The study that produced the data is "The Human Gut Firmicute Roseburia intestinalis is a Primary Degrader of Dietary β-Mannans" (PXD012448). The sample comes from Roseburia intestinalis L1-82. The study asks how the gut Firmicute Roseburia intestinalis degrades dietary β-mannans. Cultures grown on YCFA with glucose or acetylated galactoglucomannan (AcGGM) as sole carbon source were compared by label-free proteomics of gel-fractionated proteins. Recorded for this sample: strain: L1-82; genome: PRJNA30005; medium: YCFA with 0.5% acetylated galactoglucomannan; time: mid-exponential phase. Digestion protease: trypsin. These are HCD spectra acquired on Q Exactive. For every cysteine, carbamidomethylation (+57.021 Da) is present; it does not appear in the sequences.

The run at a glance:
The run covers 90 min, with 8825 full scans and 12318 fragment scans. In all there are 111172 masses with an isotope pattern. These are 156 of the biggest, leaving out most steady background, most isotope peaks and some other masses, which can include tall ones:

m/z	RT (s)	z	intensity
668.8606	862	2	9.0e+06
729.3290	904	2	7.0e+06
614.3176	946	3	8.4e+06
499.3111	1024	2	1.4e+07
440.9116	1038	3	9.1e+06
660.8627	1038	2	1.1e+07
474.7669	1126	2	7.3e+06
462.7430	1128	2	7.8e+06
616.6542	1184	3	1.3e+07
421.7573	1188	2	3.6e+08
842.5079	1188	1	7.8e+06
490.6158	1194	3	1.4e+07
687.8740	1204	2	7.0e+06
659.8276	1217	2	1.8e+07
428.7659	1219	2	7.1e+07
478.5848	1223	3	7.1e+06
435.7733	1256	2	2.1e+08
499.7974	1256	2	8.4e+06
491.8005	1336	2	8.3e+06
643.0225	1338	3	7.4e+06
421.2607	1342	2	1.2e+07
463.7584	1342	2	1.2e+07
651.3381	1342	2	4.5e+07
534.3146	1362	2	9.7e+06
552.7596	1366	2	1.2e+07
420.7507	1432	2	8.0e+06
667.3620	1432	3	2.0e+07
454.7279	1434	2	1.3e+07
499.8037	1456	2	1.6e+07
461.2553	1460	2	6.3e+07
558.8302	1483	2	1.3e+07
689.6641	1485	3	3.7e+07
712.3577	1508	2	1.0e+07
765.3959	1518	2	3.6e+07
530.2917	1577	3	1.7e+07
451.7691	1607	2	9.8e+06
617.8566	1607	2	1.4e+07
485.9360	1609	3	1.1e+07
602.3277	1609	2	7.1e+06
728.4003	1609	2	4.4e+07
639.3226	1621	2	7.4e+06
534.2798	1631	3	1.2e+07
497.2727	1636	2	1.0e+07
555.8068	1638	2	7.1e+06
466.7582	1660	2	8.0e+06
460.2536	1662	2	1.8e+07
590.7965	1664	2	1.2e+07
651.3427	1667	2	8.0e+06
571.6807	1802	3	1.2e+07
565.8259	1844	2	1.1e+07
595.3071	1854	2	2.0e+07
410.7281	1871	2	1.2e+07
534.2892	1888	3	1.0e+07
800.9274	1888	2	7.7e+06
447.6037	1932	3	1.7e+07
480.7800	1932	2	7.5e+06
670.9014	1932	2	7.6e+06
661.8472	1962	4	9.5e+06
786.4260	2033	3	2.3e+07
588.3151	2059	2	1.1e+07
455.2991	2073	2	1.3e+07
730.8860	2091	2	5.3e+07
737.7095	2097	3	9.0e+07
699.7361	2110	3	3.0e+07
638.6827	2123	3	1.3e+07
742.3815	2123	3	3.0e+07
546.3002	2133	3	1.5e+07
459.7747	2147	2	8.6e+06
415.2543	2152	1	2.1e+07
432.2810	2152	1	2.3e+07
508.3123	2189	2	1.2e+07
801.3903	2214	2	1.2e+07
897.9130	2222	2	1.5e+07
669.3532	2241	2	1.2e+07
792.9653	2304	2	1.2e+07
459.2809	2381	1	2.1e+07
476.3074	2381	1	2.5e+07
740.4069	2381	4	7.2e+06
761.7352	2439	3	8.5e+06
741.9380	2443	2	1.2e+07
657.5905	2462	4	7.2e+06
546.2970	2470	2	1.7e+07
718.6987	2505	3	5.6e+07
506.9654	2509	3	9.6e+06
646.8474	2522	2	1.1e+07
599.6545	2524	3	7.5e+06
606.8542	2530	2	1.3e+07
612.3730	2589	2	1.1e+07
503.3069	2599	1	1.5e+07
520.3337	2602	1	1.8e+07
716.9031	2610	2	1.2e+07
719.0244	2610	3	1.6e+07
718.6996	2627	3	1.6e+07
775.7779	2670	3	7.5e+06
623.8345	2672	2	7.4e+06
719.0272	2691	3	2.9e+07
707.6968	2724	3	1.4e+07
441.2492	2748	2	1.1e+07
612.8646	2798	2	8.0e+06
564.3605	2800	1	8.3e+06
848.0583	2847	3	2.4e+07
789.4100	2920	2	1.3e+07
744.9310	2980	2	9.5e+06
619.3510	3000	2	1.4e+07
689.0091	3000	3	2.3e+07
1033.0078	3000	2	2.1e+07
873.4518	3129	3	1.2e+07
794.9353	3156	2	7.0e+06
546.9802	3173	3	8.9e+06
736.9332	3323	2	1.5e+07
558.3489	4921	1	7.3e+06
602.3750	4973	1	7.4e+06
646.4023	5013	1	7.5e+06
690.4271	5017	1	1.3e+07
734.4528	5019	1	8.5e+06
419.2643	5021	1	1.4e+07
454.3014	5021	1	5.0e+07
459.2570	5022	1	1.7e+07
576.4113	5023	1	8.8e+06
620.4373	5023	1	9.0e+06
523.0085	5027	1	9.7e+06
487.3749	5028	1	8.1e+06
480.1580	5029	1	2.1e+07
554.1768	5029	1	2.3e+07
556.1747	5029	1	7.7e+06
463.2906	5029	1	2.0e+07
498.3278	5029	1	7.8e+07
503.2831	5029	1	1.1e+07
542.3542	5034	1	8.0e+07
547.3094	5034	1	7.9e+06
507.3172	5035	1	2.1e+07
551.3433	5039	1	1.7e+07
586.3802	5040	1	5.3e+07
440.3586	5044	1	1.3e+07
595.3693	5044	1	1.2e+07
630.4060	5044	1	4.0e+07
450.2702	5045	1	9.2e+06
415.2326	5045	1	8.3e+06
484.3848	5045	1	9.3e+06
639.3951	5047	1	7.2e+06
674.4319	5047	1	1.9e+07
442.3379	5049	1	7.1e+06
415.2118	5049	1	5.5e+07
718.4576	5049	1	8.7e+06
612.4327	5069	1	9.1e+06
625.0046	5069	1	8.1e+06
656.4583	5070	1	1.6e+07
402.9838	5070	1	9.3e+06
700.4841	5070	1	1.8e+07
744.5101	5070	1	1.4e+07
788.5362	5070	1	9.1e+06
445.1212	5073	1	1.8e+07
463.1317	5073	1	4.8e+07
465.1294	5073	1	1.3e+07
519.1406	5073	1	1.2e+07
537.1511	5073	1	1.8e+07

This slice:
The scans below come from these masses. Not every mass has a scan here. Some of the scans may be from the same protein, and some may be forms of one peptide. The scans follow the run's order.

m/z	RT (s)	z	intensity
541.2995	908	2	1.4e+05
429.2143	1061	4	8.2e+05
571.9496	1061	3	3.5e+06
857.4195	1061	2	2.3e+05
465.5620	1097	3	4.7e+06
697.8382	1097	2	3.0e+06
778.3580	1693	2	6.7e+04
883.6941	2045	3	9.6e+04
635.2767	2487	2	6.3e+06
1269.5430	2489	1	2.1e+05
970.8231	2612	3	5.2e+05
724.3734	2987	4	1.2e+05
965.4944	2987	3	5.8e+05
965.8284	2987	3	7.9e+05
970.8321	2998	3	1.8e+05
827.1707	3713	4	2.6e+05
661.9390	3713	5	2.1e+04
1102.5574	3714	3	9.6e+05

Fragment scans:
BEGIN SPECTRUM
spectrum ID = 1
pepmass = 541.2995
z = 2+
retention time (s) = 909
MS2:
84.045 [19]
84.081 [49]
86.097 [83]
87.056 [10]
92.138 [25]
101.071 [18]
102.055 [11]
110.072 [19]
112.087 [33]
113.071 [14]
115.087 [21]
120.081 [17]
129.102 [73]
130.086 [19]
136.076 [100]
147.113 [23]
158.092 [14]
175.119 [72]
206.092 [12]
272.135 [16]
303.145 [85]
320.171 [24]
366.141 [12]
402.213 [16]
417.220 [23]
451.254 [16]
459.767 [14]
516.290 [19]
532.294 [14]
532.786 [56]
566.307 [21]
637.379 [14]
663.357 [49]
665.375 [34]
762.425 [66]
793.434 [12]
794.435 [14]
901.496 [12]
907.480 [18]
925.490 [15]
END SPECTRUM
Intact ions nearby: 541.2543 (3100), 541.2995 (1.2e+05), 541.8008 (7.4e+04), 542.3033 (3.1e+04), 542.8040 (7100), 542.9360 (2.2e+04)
Peptide: YRVFVQNR
Estimated probability: 0.99
Alternative assignments: -
Peak annotations: 175.119 y1 | 417.220 y3 | 516.290 y4 | 663.357 y5 | 762.425 y6 | 459.767 y7^2 | 320.171 b2 | 566.307 b4 | 665.375 b5 | 793.434 b6 | 907.480 b7 | 158.092 y1-17 | 272.135 y2-17 | 901.496 y7-17 | 451.254 y7-17^2 | 303.145 b2-17 | 402.213 b3-17 | 637.379 a5 | 532.294 parent-18^2 | 532.786 parent-17^2 | 84.045 imm(Q-17) | 87.056 imm(N) | 101.071 imm(Q) | 112.087 imm(R-17) | 120.081 imm(F) | 136.076 imm(Y)

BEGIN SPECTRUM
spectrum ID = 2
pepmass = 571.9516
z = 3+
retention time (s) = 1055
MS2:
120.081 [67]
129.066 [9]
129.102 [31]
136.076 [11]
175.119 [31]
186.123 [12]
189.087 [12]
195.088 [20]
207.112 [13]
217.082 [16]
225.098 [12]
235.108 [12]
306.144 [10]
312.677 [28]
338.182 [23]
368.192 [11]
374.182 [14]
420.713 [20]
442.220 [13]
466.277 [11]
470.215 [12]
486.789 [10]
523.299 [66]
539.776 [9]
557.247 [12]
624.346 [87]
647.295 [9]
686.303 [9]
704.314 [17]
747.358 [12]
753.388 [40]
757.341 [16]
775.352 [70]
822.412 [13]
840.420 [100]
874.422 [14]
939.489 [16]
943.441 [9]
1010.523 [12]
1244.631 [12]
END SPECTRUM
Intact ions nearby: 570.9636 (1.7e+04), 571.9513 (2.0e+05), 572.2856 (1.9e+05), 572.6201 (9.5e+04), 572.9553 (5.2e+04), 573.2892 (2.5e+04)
Peptide: GAFGHSFAVSETGKYR
Estimated probability: 0.99
Alternative assignments: -
Peak annotations: 175.119 y1 | 338.182 y2 | 466.277 y3 | 523.299 y4 | 624.346 y5 | 312.677 y5^2 | 753.388 y6 | 840.420 y7 | 420.713 y7^2 | 939.489 y8 | 1010.523 y9 | 1244.631 y11 | 129.066 b2 | 470.215 b5 | 557.247 b6 | 704.314 b7 | 775.352 b8 | 874.422 b9 | 368.192 y6-18^2 | 822.412 y7-18 | 686.303 b7-18 | 757.341 b8-18 | 943.441 b10-18 | 442.220 a5 | 747.358 a8 | 186.123 int GK | 189.087 int SE-28 | 195.088 int GH | 207.112 int SF-28 | 217.082 int SE | 225.098 int HS | 235.108 int SF | 306.144 int SFA | 120.081 imm(F) | 136.076 imm(Y)

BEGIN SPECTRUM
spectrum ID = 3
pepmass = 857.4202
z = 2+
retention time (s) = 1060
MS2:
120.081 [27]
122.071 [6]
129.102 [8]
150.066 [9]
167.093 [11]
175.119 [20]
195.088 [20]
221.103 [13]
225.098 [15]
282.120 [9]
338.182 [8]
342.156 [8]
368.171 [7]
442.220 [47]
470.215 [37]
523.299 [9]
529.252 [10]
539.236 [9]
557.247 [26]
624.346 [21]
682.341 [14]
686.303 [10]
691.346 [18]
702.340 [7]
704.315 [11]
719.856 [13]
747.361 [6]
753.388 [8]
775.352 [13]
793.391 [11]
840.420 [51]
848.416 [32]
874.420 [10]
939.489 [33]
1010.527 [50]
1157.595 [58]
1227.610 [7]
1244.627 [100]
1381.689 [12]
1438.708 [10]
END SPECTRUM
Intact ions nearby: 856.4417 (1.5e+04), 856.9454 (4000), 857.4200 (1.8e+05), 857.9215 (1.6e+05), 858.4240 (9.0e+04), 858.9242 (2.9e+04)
The same neutral mass as scan 2, at another charge and at about the same time. Recurring here: scan 2's y2, y4, y5, y6, y7, y8, y9 and y11.
Peptide: GAFGHSFAVSETGKYR
Estimated probability: 0.99
Alternative assignments: -
Peak annotations: 175.119 y1 | 338.182 y2 | 523.299 y4 | 624.346 y5 | 753.388 y6 | 840.420 y7 | 939.489 y8 | 1010.527 y9 | 1157.595 y10 | 1244.627 y11 | 1381.689 y12 | 691.346 y12^2 | 1438.708 y13 | 719.856 y13^2 | 793.391 y14^2 | 470.215 b5 | 557.247 b6 | 704.315 b7 | 775.352 b8 | 874.420 b9 | 1227.610 y11-17 | 682.341 y12-18^2 | 539.236 b6-18 | 686.303 b7-18 | 442.220 a5 | 529.252 a6 | 747.361 a8 | 848.416 parent-18^2 | 167.093 int GH-28 | 195.088 int GH | 225.098 int HS | 282.120 int GHS | 342.156 int FGH | 120.081 imm(F)

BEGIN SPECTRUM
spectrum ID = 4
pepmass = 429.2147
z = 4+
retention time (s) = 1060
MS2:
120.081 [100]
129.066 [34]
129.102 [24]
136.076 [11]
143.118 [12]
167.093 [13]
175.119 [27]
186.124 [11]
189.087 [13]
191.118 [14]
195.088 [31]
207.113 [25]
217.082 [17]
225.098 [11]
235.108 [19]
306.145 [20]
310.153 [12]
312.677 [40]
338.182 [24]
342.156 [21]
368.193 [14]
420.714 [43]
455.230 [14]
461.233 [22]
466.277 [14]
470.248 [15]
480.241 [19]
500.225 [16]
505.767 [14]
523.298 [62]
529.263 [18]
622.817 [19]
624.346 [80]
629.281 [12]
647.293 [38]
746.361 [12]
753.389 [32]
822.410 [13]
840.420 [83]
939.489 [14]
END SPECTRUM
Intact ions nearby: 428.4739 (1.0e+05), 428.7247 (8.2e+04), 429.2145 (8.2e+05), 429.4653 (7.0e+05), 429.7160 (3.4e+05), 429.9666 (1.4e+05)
The same neutral mass as scan 2, in a different charge state and at about the same time. The peaks in common include that scan's y3, y4, y5, y5^2, y6, y7, y7^2 and y8.
Peptide: GAFGHSFAVSETGKYR
Estimated probability: 0.99
Alternative assignments: -
Peak annotations: 175.119 y1 | 338.182 y2 | 466.277 y3 | 523.298 y4 | 624.346 y5 | 312.677 y5^2 | 753.389 y6 | 840.420 y7 | 420.714 y7^2 | 939.489 y8 | 470.248 y8^2 | 505.767 y9^2 | 622.817 y11^2 | 461.233 y12^3 | 480.241 y13^3 | 529.263 y14^3 | 129.066 b2 | 368.193 y6-18^2 | 822.410 y7-18 | 167.093 int GH-28 | 186.124 int GK | 189.087 int SE-28 | 195.088 int GH | 207.113 int SF-28 | 217.082 int SE | 225.098 int HS | 235.108 int SF | 306.145 int SFA | 342.156 int FGH | 120.081 imm(F) | 136.076 imm(Y)

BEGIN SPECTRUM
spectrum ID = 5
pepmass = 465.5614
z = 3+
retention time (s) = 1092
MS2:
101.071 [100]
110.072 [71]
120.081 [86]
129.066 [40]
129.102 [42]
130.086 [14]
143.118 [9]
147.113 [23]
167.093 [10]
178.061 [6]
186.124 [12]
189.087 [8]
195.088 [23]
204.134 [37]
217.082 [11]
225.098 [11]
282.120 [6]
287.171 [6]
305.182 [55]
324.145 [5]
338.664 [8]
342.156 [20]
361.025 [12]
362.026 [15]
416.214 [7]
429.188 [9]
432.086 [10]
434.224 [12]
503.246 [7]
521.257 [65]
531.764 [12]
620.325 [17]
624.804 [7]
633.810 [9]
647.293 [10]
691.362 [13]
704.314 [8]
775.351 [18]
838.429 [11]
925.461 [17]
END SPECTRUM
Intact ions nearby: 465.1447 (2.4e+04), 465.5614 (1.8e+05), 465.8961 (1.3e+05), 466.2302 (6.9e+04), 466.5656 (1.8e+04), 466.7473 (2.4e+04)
Relative to scan 3, this peptide measures about 319.16 Da lighter. Shared peaks include that scan's b7 and b8. Moved by the same mass: scan 3's y4 to 204.134 (y2 here), y5 to 305.182 (y3 here), y6 to 434.224 (y4 here), y7 to 521.257 (y5 here), y8 to 620.325 (y6 here).
Peptide: GAFGHSFAVSETGK
Estimated probability: 0.99
Alternative assignments: -
Peak annotations: 147.113 y1 | 204.134 y2 | 305.182 y3 | 434.224 y4 | 521.257 y5 | 620.325 y6 | 691.362 y7 | 838.429 y8 | 925.461 y9 | 531.764 y10^2 | 633.810 y12^2 | 129.066 b2 | 704.314 b7 | 775.351 b8 | 129.102 y1-18 | 130.086 y1-17 | 186.124 y2-18 | 287.171 y3-18 | 416.214 y4-18 | 503.246 y5-18 | 624.804 y12-18^2 | 101.071 a2 | 167.093 int GH-28 | 189.087 int SE-28 | 195.088 int GH | 217.082 int SE | 225.098 int HS | 282.120 int GHS | 342.156 int FGH | 429.188 int FGHS | 110.072 imm(H) | 120.081 imm(F)

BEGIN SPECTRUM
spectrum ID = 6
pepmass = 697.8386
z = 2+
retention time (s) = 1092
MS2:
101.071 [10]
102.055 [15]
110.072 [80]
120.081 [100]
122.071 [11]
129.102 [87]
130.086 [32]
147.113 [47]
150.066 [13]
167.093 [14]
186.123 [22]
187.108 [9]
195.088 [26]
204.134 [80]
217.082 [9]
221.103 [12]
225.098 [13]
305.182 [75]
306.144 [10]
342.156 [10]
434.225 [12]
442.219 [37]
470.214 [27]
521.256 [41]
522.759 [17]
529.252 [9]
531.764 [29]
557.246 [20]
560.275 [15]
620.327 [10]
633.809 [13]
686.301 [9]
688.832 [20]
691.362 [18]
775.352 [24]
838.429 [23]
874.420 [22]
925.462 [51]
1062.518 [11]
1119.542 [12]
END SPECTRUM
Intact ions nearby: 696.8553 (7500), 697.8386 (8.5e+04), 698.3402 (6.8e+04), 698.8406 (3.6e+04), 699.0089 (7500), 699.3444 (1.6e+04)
The same neutral mass as scan 5, at another charge and at about the same time. Recurring here: that scan's y4, y5, y6, y7, y8, y9, y10^2 and y12^2.
Peptide: GAFGHSFAVSETGK
Estimated probability: 0.99
Alternative assignments: -
Peak annotations: 147.113 y1 | 204.134 y2 | 305.182 y3 | 434.225 y4 | 521.256 y5 | 620.327 y6 | 691.362 y7 | 838.429 y8 | 925.462 y9 | 1062.518 y10 | 531.764 y10^2 | 1119.542 y11 | 560.275 y11^2 | 633.809 y12^2 | 470.214 b5 | 557.246 b6 | 775.352 b8 | 874.420 b9 | 129.102 y1-18 | 130.086 y1-17 | 186.123 y2-18 | 187.108 y2-17 | 522.759 y10-18^2 | 686.301 b7-18 | 101.071 a2 | 442.219 a5 | 529.252 a6 | 688.832 parent-18^2 | 167.093 int GH-28 | 195.088 int GH | 217.082 int SE | 225.098 int HS | 306.144 int SFA | 342.156 int FGH | 102.055 imm(E) | 110.072 imm(H) | 120.081 imm(F)

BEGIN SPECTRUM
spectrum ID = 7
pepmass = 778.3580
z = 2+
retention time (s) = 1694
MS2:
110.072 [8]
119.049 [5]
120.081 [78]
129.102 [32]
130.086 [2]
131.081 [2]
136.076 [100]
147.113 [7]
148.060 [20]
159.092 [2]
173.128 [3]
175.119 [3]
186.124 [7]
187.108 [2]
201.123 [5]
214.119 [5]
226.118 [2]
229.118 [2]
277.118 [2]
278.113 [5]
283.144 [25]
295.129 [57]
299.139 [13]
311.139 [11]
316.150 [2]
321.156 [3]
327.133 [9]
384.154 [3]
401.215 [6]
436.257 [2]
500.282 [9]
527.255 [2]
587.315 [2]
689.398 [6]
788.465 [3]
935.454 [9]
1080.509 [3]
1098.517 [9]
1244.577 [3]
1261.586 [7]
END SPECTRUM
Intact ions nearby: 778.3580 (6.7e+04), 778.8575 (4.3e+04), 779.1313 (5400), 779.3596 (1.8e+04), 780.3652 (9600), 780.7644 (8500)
Peptide: GTKNVSAGGYYYFE
Estimated probability: 0.99
Alternative assignments: -
Peak annotations: 148.060 y1 | 295.129 y2 | 401.215 b4 | 500.282 b5 | 587.315 b6 | 935.454 b10 | 1098.517 b11 | 1261.586 b12 | 277.118 y2-18 | 1080.509 b11-18 | 131.081 a2 | 186.124 int NV-28 | 187.108 int VS | 214.119 int NV | 278.113 int GGY | 283.144 int YF-28 | 299.139 int YY-28 | 311.139 int YF | 327.133 int YY | 384.154 int GYY | 120.081 imm(F) | 136.076 imm(Y)

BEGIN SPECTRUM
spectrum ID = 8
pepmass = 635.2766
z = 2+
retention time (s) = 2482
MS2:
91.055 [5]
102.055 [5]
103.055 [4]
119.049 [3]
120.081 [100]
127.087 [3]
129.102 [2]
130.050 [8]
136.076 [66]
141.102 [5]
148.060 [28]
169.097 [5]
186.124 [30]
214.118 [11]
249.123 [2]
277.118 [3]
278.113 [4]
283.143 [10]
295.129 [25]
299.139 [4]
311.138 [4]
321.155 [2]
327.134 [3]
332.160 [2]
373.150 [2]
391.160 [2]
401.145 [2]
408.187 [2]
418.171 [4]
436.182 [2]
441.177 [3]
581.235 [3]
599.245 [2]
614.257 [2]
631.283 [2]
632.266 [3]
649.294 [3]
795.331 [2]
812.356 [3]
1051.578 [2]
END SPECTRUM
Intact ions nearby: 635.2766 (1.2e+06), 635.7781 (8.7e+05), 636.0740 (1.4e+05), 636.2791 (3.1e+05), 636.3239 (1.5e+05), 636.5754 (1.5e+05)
Compared with scan 7, this peptide measures about 286.16 Da lighter. Shared peaks include scan 7's y1 and y2. Shifted by that mass: that scan's b5 to 214.118 (b2 here), b10 to 649.294 (b7 here), b11 to 812.356 (b8 here).
Peptide: NVSAGGYYYFE
Estimated probability: 0.99
Alternative assignments: -
Peak annotations: 148.060 y1 | 295.129 y2 | 214.118 b2 | 649.294 b7 | 812.356 b8 | 130.050 y1-18 | 277.118 y2-18 | 283.143 b3-18 | 631.283 b7-18 | 632.266 b7-17 | 795.331 b8-17 | 186.124 a2 | 278.113 int GGY | 299.139 int YY-28 | 311.138 int YF | 327.134 int YY | 441.177 int GGYY | 102.055 imm(E) | 120.081 imm(F) | 136.076 imm(Y)

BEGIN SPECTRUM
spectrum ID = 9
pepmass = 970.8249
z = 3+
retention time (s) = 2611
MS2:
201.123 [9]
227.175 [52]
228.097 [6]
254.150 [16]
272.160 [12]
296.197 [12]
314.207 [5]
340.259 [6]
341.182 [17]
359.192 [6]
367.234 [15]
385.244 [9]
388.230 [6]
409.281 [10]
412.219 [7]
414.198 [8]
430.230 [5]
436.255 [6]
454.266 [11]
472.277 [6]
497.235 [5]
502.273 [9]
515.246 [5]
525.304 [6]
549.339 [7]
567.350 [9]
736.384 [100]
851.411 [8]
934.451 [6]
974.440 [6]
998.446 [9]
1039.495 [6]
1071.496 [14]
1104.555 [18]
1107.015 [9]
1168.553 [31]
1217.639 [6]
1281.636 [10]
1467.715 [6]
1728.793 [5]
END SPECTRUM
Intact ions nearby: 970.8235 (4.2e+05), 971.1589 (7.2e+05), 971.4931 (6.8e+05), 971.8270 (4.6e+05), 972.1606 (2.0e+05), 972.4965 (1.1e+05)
Peptide: ILISASIAPSTQTCWIGIM(+15.99)DPHNNVR
Estimated probability: 0.99
Alternative assignments: -
Peak annotations: 388.230 y3 | 502.273 y4 | 736.384 y6 | 851.411 y7 | 998.446 y8 | 1168.553 y10 | 1281.636 y11 | 1467.715 y12 | 1728.793 y14 | 1071.496 y18^2 | 1107.015 y19^2 | 227.175 b2 | 340.259 b3 | 934.451 y8-64 | 1104.555 y10-64 | 1217.639 y11-64 | 1039.495 y18-64^2 | 409.281 b4-18 | 567.350 b6-18 | 201.123 int IS | 254.150 int ISA-18 | 272.160 int ISA | 296.197 int LIS-18 | 314.207 int LIS | 359.192 int ISAS | 385.244 int LISA | 414.198 int PSTQ | 515.246 int PSTQT

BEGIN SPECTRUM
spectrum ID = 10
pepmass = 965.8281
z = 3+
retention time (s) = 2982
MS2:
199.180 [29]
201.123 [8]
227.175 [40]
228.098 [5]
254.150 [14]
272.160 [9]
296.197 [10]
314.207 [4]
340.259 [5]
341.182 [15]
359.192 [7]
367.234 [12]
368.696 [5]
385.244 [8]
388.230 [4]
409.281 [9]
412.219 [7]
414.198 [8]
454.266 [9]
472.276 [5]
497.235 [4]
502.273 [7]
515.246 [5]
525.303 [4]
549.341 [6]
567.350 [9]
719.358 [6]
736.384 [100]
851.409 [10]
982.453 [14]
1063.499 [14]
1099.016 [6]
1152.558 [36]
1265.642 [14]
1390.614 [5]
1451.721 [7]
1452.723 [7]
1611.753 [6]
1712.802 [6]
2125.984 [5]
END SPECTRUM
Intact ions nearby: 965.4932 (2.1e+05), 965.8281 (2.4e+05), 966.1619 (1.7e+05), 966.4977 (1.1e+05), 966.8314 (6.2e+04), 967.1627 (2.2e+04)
Peptide: ILISASIAPSTQTCWIGIMDPHNNVR at M+1
Estimated probability: 0.99
Alternative assignments: -
Peak annotations: 388.230 y3 | 502.273 y4 | 736.384 y6 | 368.696 y6^2 | 851.409 y7 | 982.453 y8 | 1152.558 y10 | 1265.642 y11 | 1451.721 y12 | 1611.753 y13 | 1712.802 y14 | 2125.984 y18 | 1063.499 y18^2 | 1099.016 y19^2 | 227.175 b2 | 340.259 b3 | 719.358 y6-17 | 409.281 b4-18 | 567.350 b6-18 | 199.180 a2 | 201.123 int IS | 254.150 int ISA-18 | 272.160 int ISA | 296.197 int LIS-18 | 314.207 int LIS | 359.192 int ISAS | 385.244 int LISA | 414.198 int PSTQ | 515.246 int PSTQT | 1452.723 y12 iso1

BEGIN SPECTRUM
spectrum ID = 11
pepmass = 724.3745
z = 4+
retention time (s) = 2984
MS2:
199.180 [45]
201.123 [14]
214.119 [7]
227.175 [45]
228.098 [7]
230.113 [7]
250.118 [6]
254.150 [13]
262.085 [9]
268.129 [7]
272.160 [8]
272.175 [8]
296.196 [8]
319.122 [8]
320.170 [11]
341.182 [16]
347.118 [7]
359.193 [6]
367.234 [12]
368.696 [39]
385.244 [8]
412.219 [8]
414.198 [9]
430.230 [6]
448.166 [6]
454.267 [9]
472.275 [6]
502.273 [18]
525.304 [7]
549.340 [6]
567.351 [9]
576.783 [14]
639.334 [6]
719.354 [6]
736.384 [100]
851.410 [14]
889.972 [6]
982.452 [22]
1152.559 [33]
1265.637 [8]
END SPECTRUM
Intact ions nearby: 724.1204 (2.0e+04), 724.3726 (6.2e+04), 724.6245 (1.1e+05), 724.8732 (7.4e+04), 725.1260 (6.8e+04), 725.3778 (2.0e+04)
Against scan 9, this peptide measures about 15.98 Da lighter. Shared peaks include that scan's b2, y4, y6 and y7. Shifted by that mass: scan 9's y8 to 982.452, y10 to 1152.559, y11 to 1265.637.
Peptide: ILISASIAPSTQTCWIGIMDPHNNVR
Estimated probability: 0.90
Alternative assignments: -
Peak annotations: 502.273 y4 | 639.334 y5 | 320.170 y5^2 | 736.384 y6 | 368.696 y6^2 | 851.410 y7 | 982.452 y8 | 1152.559 y10 | 576.783 y10^2 | 1265.637 y11 | 227.175 b2 | 719.354 y6-17 | 567.351 b6-18 | 199.180 a2 | 201.123 int IS | 214.119 int NV | 230.113 int TQ | 254.150 int ISA-18 | 262.085 int TC | 272.160 int ISA | 319.122 int CW-28 | 347.118 int CW | 359.193 int ISAS | 385.244 int LISA | 414.198 int PSTQ | 448.166 int TCW

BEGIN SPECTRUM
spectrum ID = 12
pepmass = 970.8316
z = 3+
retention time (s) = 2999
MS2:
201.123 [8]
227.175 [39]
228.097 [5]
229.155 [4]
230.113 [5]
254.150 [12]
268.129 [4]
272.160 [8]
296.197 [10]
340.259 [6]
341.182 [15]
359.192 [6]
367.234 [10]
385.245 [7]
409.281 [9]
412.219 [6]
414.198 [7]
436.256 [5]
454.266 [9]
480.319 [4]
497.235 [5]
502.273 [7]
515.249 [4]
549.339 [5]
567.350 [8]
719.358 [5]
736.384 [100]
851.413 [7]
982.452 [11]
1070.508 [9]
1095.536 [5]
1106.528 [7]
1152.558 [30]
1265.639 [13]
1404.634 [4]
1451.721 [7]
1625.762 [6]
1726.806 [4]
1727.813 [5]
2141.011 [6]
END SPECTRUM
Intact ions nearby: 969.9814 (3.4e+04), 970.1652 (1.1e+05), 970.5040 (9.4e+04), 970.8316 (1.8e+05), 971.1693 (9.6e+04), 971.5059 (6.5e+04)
Same precursor as scan 9, but 6 min later. A modification may sit on another residue here, which would move the fragments between the two sites. Recurring here: scan 9's b2, b3, y4, y6 and y7.
Peptide: ILISASIAP(+15.99)STQTCWIGIMDPHNNVR
Estimated probability: 0.60
Alternative assignments: ILISASIAPSTQTCW(+15.99)IGIMDPHNNVR (0.30)
Peak annotations under the best match: 502.273 y4 | 736.384 y6 | 851.413 y7 | 982.452 y8 | 1095.536 y9 | 1152.558 y10 | 1265.639 y11 | 1451.721 y12 | 227.175 b2 | 340.259 b3 | 719.358 y6-17 | 409.281 b4-18 | 480.319 b5-18 | 567.350 b6-18 | 201.123 int IS | 230.113 int TQ | 254.150 int ISA-18 | 272.160 int ISA | 359.192 int ISAS | 385.245 int LISA

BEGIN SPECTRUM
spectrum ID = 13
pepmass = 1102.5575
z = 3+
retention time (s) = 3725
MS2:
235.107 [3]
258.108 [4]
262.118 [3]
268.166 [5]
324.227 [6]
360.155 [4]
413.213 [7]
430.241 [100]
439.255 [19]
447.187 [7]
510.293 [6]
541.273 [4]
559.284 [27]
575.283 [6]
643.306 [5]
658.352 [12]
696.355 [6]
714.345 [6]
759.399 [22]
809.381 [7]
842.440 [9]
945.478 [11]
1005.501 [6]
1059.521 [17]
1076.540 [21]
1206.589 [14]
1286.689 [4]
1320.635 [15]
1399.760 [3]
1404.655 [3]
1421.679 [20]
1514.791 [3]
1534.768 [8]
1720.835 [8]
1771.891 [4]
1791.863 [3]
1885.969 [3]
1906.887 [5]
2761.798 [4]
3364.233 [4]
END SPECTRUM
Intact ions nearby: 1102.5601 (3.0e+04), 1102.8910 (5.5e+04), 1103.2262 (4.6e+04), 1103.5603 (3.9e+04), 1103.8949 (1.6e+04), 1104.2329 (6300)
Peptide: YAKPDFSPVAPLLDAGELTNFNWTVEPGTR
Estimated probability: 0.99
Alternative assignments: -
Peak annotations: 430.241 y4 | 559.284 y5 | 658.352 y6 | 759.399 y7 | 945.478 y8 | 1059.521 y9 | 1206.589 y10 | 1320.635 y11 | 1421.679 y12 | 1534.768 y13 | 1720.835 y15 | 1791.863 y16 | 1906.887 y17 | 235.107 b2 | 575.283 b5 | 809.381 b7 | 1005.501 b9 | 1076.540 b10 | 1286.689 b12 | 1399.760 b13 | 1514.791 b14 | 1771.891 b17 | 413.213 y4-17 | 541.273 y5-18 | 1404.655 y12-17 | 258.108 int AGE | 262.118 int NF | 268.166 int PVA | 324.227 int PLL | 360.155 int PDF | 439.255 int PLLD | 447.187 int PDFS | 510.293 int PLLDA | 643.306 int PDFSPV

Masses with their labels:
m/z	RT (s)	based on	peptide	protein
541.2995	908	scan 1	YRVFVQNR	Peptidase, M56 family (C7G782)
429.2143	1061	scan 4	GAFGHSFAVSETGKYR	Peptidase, M56 family (C7G782)
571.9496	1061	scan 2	GAFGHSFAVSETGKYR	Peptidase, M56 family (C7G782)
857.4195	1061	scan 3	GAFGHSFAVSETGKYR	Peptidase, M56 family (C7G782)
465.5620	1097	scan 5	GAFGHSFAVSETGK	Peptidase, M56 family (C7G782)
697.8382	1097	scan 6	GAFGHSFAVSETGK	Peptidase, M56 family (C7G782)
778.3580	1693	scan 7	GTKNVSAGGYYYFE	Peptidase, M56 family (C7G782)
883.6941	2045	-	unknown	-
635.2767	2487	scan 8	NVSAGGYYYFE	Peptidase, M56 family (C7G782)
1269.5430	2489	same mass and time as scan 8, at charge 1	NVSAGGYYYFE	Peptidase, M56 family (C7G782)
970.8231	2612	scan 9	ILISASIAPSTQTCWIGIM(+15.99)DPHNNVR	Peptidase, M56 family (C7G782)
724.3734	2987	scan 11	ILISASIAPSTQTCWIGIMDPHNNVR	Peptidase, M56 family (C7G782)
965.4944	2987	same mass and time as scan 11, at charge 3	ILISASIAPSTQTCWIGIMDPHNNVR	Peptidase, M56 family (C7G782)
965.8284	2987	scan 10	ILISASIAPSTQTCWIGIMDPHNNVR at M+1	Peptidase, M56 family (C7G782)
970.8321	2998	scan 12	ILISASIAP(+15.99)STQTCWIGIMDPHNNVR (site uncertain)	Peptidase, M56 family (C7G782)
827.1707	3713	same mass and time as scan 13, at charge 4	YAKPDFSPVAPLLDAGELTNFNWTVEPGTR	Peptidase, M56 family (C7G782)
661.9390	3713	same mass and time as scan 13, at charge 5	YAKPDFSPVAPLLDAGELTNFNWTVEPGTR	Peptidase, M56 family (C7G782)
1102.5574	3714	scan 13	YAKPDFSPVAPLLDAGELTNFNWTVEPGTR	Peptidase, M56 family (C7G782)

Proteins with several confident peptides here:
- Scans 1, 2, 3, 4, 5, 6, 7, 8, 9, 10, 11, 12 and 13: 7 peptides of Peptidase, M56 family (RIL182_03227, C7G782). These scans cover residues 361-390, 404-429 and 435-470 of its 470 residues.